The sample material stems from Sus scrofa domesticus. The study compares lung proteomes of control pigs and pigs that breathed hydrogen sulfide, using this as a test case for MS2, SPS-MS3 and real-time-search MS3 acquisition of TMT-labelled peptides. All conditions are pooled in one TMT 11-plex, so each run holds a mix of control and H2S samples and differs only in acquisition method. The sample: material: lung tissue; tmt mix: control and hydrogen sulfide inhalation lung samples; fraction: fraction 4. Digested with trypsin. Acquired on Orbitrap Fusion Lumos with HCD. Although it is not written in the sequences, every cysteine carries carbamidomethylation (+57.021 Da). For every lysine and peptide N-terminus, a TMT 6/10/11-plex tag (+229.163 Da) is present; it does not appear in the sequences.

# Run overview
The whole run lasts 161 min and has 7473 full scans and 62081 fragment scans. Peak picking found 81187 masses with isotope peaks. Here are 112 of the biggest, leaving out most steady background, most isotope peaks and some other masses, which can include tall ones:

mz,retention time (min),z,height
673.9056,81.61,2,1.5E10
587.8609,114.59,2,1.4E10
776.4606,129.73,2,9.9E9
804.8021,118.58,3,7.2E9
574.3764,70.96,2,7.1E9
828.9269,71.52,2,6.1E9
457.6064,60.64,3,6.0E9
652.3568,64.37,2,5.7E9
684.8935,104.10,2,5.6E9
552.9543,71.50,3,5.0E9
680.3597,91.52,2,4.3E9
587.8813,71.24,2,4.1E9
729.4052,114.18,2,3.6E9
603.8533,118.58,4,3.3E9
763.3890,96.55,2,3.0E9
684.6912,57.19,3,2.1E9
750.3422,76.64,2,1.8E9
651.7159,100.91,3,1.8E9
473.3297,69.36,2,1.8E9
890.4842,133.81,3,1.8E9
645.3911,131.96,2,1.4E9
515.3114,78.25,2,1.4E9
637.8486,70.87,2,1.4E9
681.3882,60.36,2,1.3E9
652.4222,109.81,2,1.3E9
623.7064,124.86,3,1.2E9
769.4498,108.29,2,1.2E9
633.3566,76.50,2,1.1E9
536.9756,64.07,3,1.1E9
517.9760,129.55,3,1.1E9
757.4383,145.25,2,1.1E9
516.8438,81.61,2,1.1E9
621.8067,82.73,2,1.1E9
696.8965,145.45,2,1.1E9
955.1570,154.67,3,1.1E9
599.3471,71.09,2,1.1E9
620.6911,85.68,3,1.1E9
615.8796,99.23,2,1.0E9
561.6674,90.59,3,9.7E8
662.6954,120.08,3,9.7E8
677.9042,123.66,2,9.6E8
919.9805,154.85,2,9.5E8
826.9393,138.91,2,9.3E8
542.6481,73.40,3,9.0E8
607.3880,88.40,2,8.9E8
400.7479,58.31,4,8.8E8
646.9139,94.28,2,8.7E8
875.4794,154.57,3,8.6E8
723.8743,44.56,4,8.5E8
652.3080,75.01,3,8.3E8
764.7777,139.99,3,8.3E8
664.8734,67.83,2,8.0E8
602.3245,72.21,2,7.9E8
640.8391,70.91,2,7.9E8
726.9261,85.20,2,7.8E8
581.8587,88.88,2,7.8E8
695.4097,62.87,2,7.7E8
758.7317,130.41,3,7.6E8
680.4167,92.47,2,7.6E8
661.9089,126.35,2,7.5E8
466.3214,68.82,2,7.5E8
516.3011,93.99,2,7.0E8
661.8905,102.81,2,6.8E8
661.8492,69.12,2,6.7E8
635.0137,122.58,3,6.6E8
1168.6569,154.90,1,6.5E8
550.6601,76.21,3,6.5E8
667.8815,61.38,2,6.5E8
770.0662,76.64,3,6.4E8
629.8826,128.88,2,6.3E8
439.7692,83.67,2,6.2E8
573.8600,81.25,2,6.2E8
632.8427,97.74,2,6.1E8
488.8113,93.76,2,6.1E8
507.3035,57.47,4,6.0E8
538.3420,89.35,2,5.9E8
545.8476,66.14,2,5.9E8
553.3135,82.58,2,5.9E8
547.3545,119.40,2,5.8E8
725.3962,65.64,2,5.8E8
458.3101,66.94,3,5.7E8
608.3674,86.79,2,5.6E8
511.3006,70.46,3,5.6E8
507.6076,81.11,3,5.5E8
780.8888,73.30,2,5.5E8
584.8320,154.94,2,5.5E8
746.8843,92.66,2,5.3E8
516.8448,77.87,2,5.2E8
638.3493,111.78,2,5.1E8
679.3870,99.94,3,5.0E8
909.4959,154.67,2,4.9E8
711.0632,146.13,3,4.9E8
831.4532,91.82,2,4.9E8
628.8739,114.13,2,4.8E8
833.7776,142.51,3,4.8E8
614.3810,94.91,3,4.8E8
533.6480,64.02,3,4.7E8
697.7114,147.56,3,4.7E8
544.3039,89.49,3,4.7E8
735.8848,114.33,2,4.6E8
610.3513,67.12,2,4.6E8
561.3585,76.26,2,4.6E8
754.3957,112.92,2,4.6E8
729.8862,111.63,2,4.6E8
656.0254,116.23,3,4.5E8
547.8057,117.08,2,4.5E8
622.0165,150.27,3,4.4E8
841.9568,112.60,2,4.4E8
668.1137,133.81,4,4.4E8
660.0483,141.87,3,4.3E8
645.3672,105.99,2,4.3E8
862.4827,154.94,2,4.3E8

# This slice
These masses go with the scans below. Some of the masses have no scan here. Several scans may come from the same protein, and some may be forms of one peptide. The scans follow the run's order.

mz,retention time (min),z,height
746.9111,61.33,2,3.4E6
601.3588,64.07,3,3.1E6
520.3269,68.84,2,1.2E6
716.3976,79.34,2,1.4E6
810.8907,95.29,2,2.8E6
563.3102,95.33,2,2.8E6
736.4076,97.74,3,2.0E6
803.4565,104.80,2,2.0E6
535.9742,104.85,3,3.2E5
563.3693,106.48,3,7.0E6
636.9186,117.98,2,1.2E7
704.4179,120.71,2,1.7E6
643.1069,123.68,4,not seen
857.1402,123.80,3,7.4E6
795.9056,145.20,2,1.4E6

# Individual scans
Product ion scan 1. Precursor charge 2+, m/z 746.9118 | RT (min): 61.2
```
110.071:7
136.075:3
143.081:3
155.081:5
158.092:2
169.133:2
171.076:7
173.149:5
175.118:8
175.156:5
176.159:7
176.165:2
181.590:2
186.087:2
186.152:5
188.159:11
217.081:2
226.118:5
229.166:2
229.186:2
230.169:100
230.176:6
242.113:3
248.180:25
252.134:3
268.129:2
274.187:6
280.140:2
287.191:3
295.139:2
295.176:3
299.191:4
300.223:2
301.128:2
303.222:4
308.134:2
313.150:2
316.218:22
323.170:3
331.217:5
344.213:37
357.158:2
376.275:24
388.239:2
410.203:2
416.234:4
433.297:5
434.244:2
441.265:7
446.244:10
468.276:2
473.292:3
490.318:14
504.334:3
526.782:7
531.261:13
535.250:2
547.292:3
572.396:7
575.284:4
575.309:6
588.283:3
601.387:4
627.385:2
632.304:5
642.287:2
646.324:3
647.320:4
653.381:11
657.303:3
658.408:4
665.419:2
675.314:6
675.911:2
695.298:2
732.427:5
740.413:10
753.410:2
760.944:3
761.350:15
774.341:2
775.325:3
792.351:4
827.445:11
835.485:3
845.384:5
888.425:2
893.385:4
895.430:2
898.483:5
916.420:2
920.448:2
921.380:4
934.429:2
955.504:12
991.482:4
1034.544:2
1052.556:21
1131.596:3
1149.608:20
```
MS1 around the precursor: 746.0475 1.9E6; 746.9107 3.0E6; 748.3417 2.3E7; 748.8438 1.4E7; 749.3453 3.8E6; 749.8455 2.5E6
Call: NPPGASSYNK
Match probability: 99%
Assigned peaks:
- cleaved tag, 230.169
- b1, 344.213
- y1, 376.275
- a1, 316.218
- y8, 1052.556
- y9, 1149.608
- y2, 490.318
- y7, 955.504
- y5, 827.445
- y3, 653.381
- y4, 740.413
- b2, 441.265
- y8²⁺, 526.782
- y9²⁺, 575.309
- y6, 898.483
- PGA internal, 226.118
- PPGA internal, 323.170
- y9-H2O, 1131.596
- y2-NH3, 473.292
- PPG internal, 252.134
- immonium Y, 136.075
- PPGAS internal, 410.203
- y8-H2O, 1034.544
- b6, 753.410
- PGAS internal, 313.150
Apparently also in the isolation window: TDEADCPVK, 2+, precursor 746.89. Ions: b2 446.244, y3 572.396, b3 575.284, b4 646.324, y4 732.427, b5 761.350, b6 921.380

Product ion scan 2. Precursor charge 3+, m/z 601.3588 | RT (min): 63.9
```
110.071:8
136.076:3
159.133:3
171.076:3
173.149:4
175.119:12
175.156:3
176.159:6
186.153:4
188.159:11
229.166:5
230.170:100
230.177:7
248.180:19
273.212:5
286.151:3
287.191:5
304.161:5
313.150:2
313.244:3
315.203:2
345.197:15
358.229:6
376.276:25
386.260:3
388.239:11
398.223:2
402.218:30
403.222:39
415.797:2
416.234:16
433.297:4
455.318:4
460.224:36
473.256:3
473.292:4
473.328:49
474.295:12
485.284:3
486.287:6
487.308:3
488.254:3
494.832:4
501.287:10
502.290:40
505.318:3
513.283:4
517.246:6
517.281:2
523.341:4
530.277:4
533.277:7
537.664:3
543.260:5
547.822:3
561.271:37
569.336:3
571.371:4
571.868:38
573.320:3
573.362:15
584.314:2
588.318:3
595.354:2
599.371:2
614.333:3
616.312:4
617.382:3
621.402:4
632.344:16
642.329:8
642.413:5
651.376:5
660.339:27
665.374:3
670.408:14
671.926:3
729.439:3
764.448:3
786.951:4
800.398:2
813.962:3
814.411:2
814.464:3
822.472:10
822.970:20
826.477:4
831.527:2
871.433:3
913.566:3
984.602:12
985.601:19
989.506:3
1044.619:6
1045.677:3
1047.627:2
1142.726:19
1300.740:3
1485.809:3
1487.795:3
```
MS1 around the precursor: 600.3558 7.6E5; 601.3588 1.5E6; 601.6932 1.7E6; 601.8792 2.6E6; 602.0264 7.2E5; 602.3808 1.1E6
Call: DDTVPGGTKPK
Match probability: 99%
Assigned peaks:
- cleaved tag, 230.170
- y2, 473.328
- y7²⁺, 571.868
- b3, 561.271
- b2, 460.224
- b4, 660.339
- y1, 376.276
- y7, 1142.726
- a4, 632.344
- b1, 345.197
- PGGTK internal, 670.408
- b4-H2O, 642.329
- a3, 533.277
- b3-H2O, 543.260
- y8²⁺, 621.402
- y2-H2O, 455.318
- y5²⁺, 494.832
- y6²⁺, 523.341
- y6, 1045.677
- b9²⁺, 665.374
- y9²⁺, 671.926
- y10²⁺, 729.439
- b7, 871.433
- prec-H2O³⁺, 595.354
- b6, 814.411
- PGGT internal, 313.150
- y3²⁺, 415.797

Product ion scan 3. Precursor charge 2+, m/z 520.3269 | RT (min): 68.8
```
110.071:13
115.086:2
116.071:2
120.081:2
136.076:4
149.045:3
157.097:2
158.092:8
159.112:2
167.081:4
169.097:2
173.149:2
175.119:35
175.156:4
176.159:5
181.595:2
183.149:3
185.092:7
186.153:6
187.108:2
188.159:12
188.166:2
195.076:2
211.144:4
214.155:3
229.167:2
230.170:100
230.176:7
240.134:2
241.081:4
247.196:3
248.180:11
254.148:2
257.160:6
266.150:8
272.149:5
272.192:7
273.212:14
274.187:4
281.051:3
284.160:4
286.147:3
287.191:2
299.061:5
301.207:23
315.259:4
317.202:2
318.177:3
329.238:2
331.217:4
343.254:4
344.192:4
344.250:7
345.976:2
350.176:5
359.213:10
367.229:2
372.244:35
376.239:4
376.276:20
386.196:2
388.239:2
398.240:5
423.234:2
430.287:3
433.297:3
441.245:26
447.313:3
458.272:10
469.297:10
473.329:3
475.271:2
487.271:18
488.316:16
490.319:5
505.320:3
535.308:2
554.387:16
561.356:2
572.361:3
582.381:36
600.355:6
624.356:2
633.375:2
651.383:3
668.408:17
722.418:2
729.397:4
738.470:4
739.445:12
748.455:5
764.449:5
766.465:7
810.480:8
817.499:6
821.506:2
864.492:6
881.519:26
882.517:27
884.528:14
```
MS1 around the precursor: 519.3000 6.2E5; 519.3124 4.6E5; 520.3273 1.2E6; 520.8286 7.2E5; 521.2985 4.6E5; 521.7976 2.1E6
Call: AAPLPSVR
Match probability: 99%
Assigned peaks:
- cleaved tag, 230.170
- b4, 582.381
- b2, 372.244
- y1, 175.119
- y4-NH3, 441.245
- b1, 301.207
- y6, 668.408
- a4, 554.387
- a1, 273.212
- y7, 739.445
- b3, 469.297
- y4, 458.272
- y1-NH3, 158.092
- PSV-H2O internal, 266.150
- b6, 766.465
- a2, 344.250
- y2-NH3, 257.160
- b6-H2O, 748.455
- y3-NH3, 344.192
- PSV internal, 284.160
- y2, 274.187
- a6, 738.470
- y6-NH3, 651.383
- y7-NH3, 722.418

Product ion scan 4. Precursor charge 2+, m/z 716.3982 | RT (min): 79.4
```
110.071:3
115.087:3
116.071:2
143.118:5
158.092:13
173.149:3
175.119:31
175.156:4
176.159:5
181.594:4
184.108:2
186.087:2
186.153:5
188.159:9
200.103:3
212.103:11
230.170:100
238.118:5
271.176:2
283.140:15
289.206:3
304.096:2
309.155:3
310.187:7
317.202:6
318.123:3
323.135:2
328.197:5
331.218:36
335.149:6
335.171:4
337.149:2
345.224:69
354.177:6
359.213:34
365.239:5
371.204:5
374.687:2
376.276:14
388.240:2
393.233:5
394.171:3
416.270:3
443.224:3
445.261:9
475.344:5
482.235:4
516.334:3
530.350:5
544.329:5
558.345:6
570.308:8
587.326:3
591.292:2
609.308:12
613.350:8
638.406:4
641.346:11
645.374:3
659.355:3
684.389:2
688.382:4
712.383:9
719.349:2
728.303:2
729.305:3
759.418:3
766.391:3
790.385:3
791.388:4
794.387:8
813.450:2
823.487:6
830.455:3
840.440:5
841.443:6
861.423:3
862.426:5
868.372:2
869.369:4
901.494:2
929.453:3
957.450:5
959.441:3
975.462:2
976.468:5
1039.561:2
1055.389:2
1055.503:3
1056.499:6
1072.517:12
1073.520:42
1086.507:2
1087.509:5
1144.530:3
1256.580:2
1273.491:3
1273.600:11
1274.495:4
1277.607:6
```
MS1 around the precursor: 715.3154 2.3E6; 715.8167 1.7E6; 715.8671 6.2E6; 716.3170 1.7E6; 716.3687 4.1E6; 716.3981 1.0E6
Call: YTN(+0.98)GQYVK
Match probability: 50%
Assigned peaks:
- cleaved tag, 230.170
- y1, 376.276
- b3, 609.308
- b5, 794.387
- y5, 823.487
- a1, 365.239
- y2, 475.344
- b6, 957.450
- b1, 393.233
- y3, 638.406
- a5, 766.391
- a6, 929.453
- b3-H2O, 591.292
- y7, 1039.561

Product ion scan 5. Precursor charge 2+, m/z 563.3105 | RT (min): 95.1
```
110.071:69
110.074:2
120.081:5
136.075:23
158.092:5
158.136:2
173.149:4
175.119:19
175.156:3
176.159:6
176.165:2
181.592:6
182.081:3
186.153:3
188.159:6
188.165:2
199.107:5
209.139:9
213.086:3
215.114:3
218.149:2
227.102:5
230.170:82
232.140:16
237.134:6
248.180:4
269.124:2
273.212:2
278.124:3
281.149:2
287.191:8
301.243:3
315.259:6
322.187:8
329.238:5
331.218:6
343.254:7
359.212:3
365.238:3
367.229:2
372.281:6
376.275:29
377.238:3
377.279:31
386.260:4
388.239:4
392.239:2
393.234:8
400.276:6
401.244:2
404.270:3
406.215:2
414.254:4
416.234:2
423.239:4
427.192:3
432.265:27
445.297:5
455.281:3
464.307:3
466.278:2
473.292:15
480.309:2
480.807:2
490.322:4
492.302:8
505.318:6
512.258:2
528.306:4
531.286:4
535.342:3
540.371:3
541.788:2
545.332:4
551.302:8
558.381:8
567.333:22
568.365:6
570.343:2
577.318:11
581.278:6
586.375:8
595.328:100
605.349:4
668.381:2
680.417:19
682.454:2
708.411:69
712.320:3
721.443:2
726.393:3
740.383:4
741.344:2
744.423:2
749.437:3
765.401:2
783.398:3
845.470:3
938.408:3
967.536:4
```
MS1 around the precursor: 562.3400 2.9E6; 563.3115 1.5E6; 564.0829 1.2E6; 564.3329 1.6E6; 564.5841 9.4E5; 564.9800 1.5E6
Call: TTYIHVY
Match probability: 60%
Assigned peaks:
- b3, 595.328
- cleaved tag, 230.170
- immonium H, 110.071
- b4, 708.411
- b2, 432.265
- immonium Y, 136.075
- a3, 567.333
- a4, 680.417
- b3-H2O, 577.318
- HV-CO internal, 209.139
- b1, 331.218
- HV internal, 237.134
- b2-H2O, 414.254
- b5²⁺, 423.239
- y1, 182.081
- b5, 845.470
- a2, 404.270
- y2, 281.149

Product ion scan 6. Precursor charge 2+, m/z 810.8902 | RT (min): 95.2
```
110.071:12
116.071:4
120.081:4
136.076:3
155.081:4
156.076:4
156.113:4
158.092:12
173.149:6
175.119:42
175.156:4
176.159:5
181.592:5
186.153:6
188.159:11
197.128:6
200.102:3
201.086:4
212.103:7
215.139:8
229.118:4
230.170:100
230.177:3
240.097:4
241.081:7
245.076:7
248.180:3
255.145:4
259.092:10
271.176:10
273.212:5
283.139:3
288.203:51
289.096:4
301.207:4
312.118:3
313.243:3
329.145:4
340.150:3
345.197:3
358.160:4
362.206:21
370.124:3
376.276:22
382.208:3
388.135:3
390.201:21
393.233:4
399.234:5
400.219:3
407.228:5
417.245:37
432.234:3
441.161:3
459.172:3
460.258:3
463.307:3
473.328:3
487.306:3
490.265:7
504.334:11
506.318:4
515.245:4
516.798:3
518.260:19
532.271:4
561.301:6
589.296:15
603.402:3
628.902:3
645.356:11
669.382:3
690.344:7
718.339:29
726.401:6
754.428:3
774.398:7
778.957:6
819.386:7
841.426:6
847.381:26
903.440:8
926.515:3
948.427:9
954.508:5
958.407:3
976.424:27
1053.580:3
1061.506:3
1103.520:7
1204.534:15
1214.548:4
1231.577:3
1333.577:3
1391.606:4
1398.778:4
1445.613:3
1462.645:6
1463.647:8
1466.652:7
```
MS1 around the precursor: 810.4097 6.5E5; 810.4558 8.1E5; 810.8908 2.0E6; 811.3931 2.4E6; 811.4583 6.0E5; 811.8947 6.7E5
Call: CQAEEEIDEIR
Match probability: 99%
Assigned peaks:
- cleaved tag, 230.170
- y2, 288.203
- y1, 175.119
- y3, 417.245
- b4, 718.339
- b6, 976.424
- b5, 847.381
- b1, 390.201
- a1, 362.206
- b2, 518.260
- b8, 1204.534
- b3, 589.296
- y1-NH3, 158.092
- y5, 645.356
- EE internal, 259.092
- y2-NH3, 271.176
- a6, 948.427
- y7, 903.440
- y6, 774.398
- EE-H2O internal, 241.081
- DE internal, 245.076
- y9, 1103.520
- a4, 690.344
- a5, 819.386
- a2, 490.265
- a3, 561.301
- y3-H2O, 399.234
- EID internal, 358.160
- y10-NH3, 1214.548
- ID internal, 229.118
- QAE internal, 329.145
- y4, 532.271
- AE internal, 201.086
- y4-NH3, 515.245
- EEE internal, 388.135
- EID-H2O internal, 340.150
- EEE-H2O internal, 370.124
- y3-NH3, 400.219
- QA internal, 200.102
- AEEE internal, 459.172
- b6-H2O, 958.407
- y10, 1231.577
- b9, 1333.577

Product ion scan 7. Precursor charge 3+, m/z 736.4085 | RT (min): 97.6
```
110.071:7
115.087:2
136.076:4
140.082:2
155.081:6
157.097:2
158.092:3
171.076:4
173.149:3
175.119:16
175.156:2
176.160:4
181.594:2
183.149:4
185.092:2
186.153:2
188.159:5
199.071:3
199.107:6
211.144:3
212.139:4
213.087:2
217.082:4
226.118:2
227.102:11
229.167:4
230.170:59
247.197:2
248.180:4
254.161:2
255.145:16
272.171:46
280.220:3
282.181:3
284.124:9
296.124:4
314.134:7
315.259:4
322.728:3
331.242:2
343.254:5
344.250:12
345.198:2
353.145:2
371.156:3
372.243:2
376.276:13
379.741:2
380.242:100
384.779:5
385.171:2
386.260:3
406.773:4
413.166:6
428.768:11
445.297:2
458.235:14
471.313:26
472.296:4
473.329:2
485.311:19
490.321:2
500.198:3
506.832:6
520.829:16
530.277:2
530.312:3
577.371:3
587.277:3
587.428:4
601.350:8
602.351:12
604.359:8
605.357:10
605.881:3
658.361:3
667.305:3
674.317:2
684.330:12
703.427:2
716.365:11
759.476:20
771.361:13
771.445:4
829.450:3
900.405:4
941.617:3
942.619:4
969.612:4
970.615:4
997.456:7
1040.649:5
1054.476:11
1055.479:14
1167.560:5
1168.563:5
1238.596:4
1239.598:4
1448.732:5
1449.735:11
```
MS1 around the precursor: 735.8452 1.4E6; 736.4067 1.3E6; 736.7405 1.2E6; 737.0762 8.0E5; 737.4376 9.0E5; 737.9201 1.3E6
Call: KGDPLALGPESPEGEPR
Match probability: 99%
Assigned peaks:
- b3²⁺, 380.242
- cleaved tag, 230.170
- y2, 272.171
- b3, 759.476
- b5²⁺, 485.311
- y1, 175.119
- y2-NH3, 255.145
- b6²⁺, 520.829
- y10 iso1, 1055.479
- y4, 458.235
- y7, 771.361
- y6, 684.330
- y10, 1054.476
- b4²⁺, 428.768
- y14-NH3²⁺, 716.365
- PE internal, 227.102
- GPE internal, 284.124
- y9, 997.456
- PES internal, 314.134
- PE-CO internal, 199.107
- PEGE internal, 413.166
- GP internal, 155.081
- b6, 1040.649
- y11 iso1, 1168.563
- y11, 1167.560
- y14, 1448.732
- y8, 900.405
- y12 iso1, 1239.598
- b5 iso1, 970.615
- b1, 587.428
- ES internal, 217.082
- PES-H2O internal, 296.124
- PL-CO internal, 183.149
- b5, 969.612
- y12, 1238.596
- b7²⁺, 577.371
- y1-NH3, 158.092
- PL internal, 211.144
- PLA internal, 282.181
- ES-H2O internal, 199.071
- GPES internal, 371.156
- b8²⁺, 605.881
- a5, 941.617
- y6-NH3, 667.305
- b2²⁺, 322.728
- y5, 587.277
- SP internal, 185.092
- DP internal, 213.087
- SP-CO internal, 157.097
- y2-H2O, 254.161

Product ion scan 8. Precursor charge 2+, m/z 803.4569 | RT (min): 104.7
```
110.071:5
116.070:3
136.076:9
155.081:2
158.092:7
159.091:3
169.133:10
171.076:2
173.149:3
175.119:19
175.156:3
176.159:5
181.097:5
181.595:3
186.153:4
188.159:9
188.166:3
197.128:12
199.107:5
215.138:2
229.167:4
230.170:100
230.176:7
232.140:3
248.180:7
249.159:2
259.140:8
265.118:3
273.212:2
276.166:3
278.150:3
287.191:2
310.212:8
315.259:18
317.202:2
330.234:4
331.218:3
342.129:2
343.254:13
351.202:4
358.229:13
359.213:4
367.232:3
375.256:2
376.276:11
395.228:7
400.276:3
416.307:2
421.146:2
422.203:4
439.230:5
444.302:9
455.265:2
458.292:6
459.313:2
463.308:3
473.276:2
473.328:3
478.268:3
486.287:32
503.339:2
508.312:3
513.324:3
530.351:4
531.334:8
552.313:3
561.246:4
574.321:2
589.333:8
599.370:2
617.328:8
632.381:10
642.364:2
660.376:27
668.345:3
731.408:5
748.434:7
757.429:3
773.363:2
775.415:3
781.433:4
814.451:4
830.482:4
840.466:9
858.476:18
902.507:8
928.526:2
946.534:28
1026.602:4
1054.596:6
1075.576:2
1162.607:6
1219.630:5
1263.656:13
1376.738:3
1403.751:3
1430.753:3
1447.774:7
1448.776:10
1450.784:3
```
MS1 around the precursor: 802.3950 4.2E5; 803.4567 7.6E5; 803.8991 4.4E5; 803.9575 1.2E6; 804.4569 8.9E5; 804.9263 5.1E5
Call: ITSEPTPVIYTR
Match probability: 99%
Assigned peaks:
- cleaved tag, 230.170
- y8, 946.534
- b4, 660.376
- y1, 175.119
- a1, 315.259
- b6, 858.476
- y11, 1263.656
- b1, 343.254
- a4, 632.381
- immonium Y, 136.076
- b6-H2O, 840.466
- b2, 444.302
- PVI internal, 310.212
- b3, 531.334
- y2-NH3, 259.140
- PTPV internal, 395.228
- y6, 748.434
- y1-NH3, 158.092
- b8, 1054.596
- y10, 1162.607
- y6-NH3, 731.408
- y3, 439.230
- a8, 1026.602
- y3-NH3, 422.203
- a6, 830.482
- b5, 757.429
- y2, 276.166
- b3-H2O, 513.324
- PTPVI internal, 508.312
- y4, 552.313
- y9, 1075.576
- b4-H2O, 642.364
- a3, 503.339
- PVIYT internal, 574.321
- PVIY internal, 473.276
- a2, 416.307
- y8-H2O, 928.526

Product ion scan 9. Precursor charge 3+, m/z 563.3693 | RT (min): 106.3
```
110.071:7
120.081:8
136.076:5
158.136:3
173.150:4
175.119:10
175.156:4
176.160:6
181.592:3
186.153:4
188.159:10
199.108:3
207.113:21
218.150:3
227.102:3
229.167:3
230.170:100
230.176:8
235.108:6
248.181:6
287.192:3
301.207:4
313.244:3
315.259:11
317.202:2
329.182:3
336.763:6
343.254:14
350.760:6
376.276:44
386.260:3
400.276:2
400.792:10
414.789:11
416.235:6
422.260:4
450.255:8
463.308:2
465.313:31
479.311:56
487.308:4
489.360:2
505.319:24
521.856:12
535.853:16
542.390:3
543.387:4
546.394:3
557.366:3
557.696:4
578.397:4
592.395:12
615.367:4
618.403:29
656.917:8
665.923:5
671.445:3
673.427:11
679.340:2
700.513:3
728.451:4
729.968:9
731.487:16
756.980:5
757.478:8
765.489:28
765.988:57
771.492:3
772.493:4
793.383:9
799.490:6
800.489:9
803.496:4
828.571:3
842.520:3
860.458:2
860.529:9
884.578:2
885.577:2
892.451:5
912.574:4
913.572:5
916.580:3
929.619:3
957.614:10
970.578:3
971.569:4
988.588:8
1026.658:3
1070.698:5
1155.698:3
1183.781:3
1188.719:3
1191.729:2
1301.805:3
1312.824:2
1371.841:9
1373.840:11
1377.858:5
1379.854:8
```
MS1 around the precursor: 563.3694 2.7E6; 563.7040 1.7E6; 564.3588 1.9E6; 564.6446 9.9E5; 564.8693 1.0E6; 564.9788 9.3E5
Call: LKQEILEK
Match probability: 99%
Assigned peaks:
- cleaved tag, 230.170
- b4²⁺, 479.311
- y1, 376.276
- y3, 618.403
- y2, 505.319
- b5²⁺, 535.853
- y4, 731.487
- b1, 343.254
- b6²⁺, 592.395
- b3²⁺, 414.789
- y7²⁺, 673.427
- a1, 315.259
- b4, 957.614
- y5, 860.529
- y6, 988.588
- b7²⁺, 656.917
- b2²⁺, 350.760
- b5, 1070.698
- y2-H2O, 487.308
- KQEI internal, 728.451
- y6-NH3, 971.569
- KQE internal, 615.367
- prec-NH3³⁺, 557.696
- y5-H2O, 842.520
- a4, 929.619
- b2, 700.513
- y6-H2O, 970.578
- prec-H2O³⁺, 557.366
- b6, 1183.781
- b3, 828.571
- b7, 1312.824

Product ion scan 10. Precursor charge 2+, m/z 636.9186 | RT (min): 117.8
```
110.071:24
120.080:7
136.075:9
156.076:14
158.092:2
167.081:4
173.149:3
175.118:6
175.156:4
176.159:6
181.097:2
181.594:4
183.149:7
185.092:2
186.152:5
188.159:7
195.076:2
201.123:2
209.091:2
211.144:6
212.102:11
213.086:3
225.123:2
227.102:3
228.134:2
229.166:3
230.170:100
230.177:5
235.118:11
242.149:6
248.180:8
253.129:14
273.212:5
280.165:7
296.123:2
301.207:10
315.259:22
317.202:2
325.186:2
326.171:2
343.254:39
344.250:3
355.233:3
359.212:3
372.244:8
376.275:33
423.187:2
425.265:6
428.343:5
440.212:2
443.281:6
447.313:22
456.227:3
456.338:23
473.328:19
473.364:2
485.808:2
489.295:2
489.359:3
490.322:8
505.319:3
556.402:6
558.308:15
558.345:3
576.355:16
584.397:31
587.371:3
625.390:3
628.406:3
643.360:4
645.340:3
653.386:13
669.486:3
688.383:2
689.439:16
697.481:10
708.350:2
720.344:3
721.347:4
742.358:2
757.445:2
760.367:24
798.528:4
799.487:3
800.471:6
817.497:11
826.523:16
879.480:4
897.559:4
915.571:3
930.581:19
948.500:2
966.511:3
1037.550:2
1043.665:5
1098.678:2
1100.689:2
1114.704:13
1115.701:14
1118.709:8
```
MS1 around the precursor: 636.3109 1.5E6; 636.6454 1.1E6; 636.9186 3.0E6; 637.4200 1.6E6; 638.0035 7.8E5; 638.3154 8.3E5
Call: LLQLEAK
Match probability: 99%
Assigned peaks:
- cleaved tag, 230.170
- b1, 343.254
- y1, 376.275
- b3, 584.397
- b2, 456.338
- a1, 315.259
- y2, 447.313
- y6, 930.581
- y3, 576.355
- b5, 826.523
- y4, 689.439
- y5, 817.497
- b4, 697.481
- y5-NH3, 800.471
- a3, 556.402
- a2, 428.343
- a5, 798.528
- b6, 897.559
- y5-H2O, 799.487
- a4, 669.486
- LQL internal, 355.233
- prec-NH3²⁺, 628.406
- y3-H2O, 558.345

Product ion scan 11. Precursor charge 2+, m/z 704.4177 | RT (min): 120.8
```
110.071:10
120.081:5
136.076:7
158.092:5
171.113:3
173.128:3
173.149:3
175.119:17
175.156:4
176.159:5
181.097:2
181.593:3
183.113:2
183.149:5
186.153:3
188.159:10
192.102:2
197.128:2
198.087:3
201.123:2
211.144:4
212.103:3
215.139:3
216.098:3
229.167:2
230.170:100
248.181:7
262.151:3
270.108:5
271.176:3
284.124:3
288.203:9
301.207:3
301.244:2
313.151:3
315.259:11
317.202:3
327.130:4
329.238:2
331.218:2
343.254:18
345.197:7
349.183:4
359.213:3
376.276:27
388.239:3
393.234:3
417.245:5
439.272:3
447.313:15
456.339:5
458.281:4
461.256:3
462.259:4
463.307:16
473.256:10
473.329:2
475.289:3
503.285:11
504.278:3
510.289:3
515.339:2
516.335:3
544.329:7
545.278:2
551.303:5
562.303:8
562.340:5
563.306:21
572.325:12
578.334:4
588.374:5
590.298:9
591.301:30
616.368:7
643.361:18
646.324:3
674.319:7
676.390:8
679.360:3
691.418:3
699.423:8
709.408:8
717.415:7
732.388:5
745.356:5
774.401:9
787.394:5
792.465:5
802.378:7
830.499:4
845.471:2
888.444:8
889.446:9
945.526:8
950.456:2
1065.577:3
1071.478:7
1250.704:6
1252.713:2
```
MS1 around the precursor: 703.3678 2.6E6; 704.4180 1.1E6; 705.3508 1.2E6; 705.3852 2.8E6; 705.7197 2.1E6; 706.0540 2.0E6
Call: LCLTLDSK
Match probability: 99%
Assigned peaks:
- cleaved tag, 230.170
- y1, 376.276
- b1, 343.254
- y2, 463.307
- a1, 315.259
- b2, 503.285
- b6, 945.526
- b4, 717.415
- b3, 616.368
- y5, 792.465
- a3, 588.374
- y3, 578.334
- b5, 830.499
- a2, 475.289
- y7, 1065.577
- y4, 691.418

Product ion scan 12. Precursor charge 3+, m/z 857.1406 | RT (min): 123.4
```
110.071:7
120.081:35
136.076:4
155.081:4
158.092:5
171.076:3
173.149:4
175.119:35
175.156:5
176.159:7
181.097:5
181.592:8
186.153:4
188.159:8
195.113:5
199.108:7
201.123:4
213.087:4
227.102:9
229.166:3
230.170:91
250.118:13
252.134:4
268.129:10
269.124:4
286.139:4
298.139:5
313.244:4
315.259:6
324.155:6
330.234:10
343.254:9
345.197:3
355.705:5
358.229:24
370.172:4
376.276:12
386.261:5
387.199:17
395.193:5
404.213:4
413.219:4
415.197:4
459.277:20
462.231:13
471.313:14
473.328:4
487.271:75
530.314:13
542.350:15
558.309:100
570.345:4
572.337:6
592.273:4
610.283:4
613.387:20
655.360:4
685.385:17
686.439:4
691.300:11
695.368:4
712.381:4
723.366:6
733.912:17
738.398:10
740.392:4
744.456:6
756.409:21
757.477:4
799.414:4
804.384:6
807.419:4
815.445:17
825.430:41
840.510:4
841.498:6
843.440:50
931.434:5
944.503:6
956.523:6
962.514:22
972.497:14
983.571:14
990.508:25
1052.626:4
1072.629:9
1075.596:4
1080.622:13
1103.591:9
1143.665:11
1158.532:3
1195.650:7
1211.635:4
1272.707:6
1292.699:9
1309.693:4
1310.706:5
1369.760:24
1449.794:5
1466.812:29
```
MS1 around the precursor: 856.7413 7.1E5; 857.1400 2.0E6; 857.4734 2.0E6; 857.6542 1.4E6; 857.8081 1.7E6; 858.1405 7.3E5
Call: QEAPTSFLPPEASQLKPDR
Match probability: 99%
Assigned peaks:
- b3, 558.309
- cleaved tag, 230.170
- b2, 487.271
- b6, 843.440
- b6-H2O, 825.430
- immonium F, 120.081
- y1, 175.119
- y11, 1466.812
- b7, 990.508
- b1, 358.229
- y10, 1369.760
- a7, 962.514
- b5, 756.409
- a2, 459.277
- y3, 387.199
- a6, 815.445
- y11²⁺, 733.912
- y10²⁺, 685.385
- b7-H2O, 972.497
- a3, 530.314
- y8, 1143.665
- a1, 330.234
- PTS-H2O internal, 268.129
- b5-H2O, 738.398
- y7, 1072.629
- b8, 1103.591
- PE internal, 227.102
- PT internal, 199.108
- y8²⁺, 572.337
- y9, 1272.707
- PPE internal, 324.155
- y4, 744.456
- PPEA internal, 395.193
- y11-NH3, 1449.794
- EAP internal, 298.139
- PT-H2O internal, 181.097
- y1-NH3, 158.092
- PP internal, 195.113
- a8, 1075.596
- PPEASQ internal, 610.283
- KPD internal, 570.345
- SQLK internal, 686.439
- b4, 655.360
- PTS internal, 286.139
- y3-NH3, 370.172
- y5-NH3, 840.510
- PD internal, 213.087

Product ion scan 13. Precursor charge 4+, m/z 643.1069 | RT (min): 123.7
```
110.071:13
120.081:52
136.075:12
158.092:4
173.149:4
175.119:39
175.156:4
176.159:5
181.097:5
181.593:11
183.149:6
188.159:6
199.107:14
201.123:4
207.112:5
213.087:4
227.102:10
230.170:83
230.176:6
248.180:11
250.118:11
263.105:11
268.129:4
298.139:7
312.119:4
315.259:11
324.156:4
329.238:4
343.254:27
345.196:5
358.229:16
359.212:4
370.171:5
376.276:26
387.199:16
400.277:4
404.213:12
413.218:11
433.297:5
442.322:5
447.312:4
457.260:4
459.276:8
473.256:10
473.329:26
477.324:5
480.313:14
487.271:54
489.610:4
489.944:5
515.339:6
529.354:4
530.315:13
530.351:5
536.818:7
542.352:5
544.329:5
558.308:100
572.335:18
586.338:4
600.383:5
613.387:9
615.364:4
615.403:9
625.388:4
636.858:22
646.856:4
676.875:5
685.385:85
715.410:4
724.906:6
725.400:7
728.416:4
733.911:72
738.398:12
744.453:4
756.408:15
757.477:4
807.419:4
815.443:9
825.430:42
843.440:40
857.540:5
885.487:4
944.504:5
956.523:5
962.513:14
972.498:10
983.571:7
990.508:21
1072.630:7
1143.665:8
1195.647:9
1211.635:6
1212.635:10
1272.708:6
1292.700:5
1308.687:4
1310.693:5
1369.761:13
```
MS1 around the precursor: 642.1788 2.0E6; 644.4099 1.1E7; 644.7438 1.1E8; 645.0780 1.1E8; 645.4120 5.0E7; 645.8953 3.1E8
The same neutral mass as scan 12, at another charge and at about the same time. The peaks in common include that scan's y4, y7, y8, y8²⁺, y9, y10, y10²⁺ and y11²⁺.
Call: QEAPTSFLPPEASQLKPDR
Match probability: 99%
Assigned peaks:
- b3, 558.308
- y10²⁺, 685.385
- cleaved tag, 230.170
- y11²⁺, 733.911
- b2, 487.271
- immonium F, 120.081
- b6-H2O, 825.430
- b6, 843.440
- y1, 175.119
- y9²⁺, 636.858
- b7, 990.508
- y8²⁺, 572.335
- b1, 358.229
- y3, 387.199
- b5, 756.408
- PT internal, 199.107
- a7, 962.513
- y10, 1369.761
- a3, 530.315
- b5-H2O, 738.398
- PE internal, 227.102
- b7-H2O, 972.498
- a6, 815.443
- a2, 459.276
- y8, 1143.665
- y11-NH3²⁺, 725.400
- y7, 1072.630
- EAP internal, 298.139
- y7²⁺, 536.818
- y11-H2O²⁺, 724.906
- y9, 1272.708
- y5, 857.540
- PT-H2O internal, 181.097
- y11³⁺ iso1, 489.944
- y3-NH3, 370.171
- y10-NH3²⁺, 676.875
- a5, 728.416
- y11³⁺, 489.610
- y10³⁺, 457.260
- PPE internal, 324.156
- PD internal, 213.087
- y1-NH3, 158.092
- y4, 744.453

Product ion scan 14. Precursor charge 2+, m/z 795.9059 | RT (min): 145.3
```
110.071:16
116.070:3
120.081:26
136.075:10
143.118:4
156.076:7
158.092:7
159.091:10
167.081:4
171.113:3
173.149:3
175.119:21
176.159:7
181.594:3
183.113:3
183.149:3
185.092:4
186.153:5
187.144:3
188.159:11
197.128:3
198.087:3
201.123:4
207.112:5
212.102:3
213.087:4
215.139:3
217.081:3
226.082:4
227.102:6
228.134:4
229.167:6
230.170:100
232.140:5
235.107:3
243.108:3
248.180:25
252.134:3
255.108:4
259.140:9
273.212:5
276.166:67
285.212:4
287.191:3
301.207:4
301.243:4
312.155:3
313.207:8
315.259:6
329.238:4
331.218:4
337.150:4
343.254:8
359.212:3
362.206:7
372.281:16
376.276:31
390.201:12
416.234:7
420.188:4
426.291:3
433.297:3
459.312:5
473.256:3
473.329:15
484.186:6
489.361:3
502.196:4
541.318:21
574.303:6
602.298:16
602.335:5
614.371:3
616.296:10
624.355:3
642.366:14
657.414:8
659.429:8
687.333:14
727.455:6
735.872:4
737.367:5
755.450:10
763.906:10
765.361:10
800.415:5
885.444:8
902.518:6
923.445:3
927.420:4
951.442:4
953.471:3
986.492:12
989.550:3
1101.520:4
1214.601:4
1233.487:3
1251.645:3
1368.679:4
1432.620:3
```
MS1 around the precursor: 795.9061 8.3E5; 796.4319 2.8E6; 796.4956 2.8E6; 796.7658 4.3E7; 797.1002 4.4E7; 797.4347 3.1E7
Call: M(+15.99)IDTLFSFDTR
Match probability: 99%
Assigned peaks:
- cleaved tag, 230.170
- y2, 276.166
- immonium F, 120.081
- b3-CH4SO, 541.318
- y1, 175.119
- b4-CH4SO, 642.366
- y8, 986.492
- b5-CH4SO, 755.450
- prec-CH4SO²⁺, 763.906
- y2-NH3, 259.140
- y7, 885.444
- y1-NH3, 158.092
- b6-CH4SO, 902.518
- y9, 1101.520
- y10, 1214.601
- b9-CH4SO, 1251.645
- b2-CH4SO, 426.291
- b7-CH4SO, 989.550

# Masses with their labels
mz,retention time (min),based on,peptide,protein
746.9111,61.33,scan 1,NPPGASSYNK,HNRNPUL1
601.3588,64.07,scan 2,DDTVPGGTKPK,Ig-like domain-containing protein (A0A8D0UL80)
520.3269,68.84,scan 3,AAPLPSVR,Ig-like domain-containing protein (A0A8D0UL80)
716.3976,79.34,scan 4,YTN(+0.98)GQYVK (uncertain),"peptidylprolyl isomerase (A0A8D0S9W2), if the peptide is right"
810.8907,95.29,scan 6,CQAEEEIDEIR,peptidylprolyl isomerase (A0A8D0S9W2)
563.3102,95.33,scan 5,TTYIHVY (uncertain),"Ig-like domain-containing protein (A0A8D0UL80), if the peptide is right"
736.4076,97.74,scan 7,KGDPLALGPESPEGEPR,peptidylprolyl isomerase (A0A8D0S9W2)
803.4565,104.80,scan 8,ITSEPTPVIYTR,Ig-like domain-containing protein (A0A8D0UL80)
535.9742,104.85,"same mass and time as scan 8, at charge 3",ITSEPTPVIYTR,Ig-like domain-containing protein (A0A8D0UL80)
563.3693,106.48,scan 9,LKQEILEK,peptidylprolyl isomerase (A0A8D0S9W2)
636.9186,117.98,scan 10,LLQLEAK,peptidylprolyl isomerase (A0A8D0S9W2)
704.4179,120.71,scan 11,LCLTLDSK,peptidylprolyl isomerase (A0A8D0S9W2)
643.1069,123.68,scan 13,QEAPTSFLPPEASQLKPDR,HNRNPUL1
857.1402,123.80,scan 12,QEAPTSFLPPEASQLKPDR,HNRNPUL1
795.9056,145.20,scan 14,M(+15.99)IDTLFSFDTR,Ig-like domain-containing protein (A0A8D0UL80)

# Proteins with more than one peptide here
- Scans 1, 12 and 13: 2 peptides of Heterogeneous nuclear ribonucleoprotein U like 1 (HNRNPUL1, A0A8D0UF89). These scans cover residues 150-168 and 748-757 of its 882 residues.
- Scans 2, 3, 8 and 14: 4 peptides of Ig-like domain-containing protein (LOC100519997, A0A8D0UL80). These scans cover residues 728-738, 2075-2082, 2189-2199 and 2737-2748 of its 2830 residues. Scan 5 may belong here too.
- Scans 6, 7, 9, 10 and 11: 5 peptides of peptidylprolyl isomerase (A0A8D0S9W2). These scans cover residues 577-584, 755-765, 838-844 and 1080-1104 of its 1205 residues. Scan 4 may belong here too.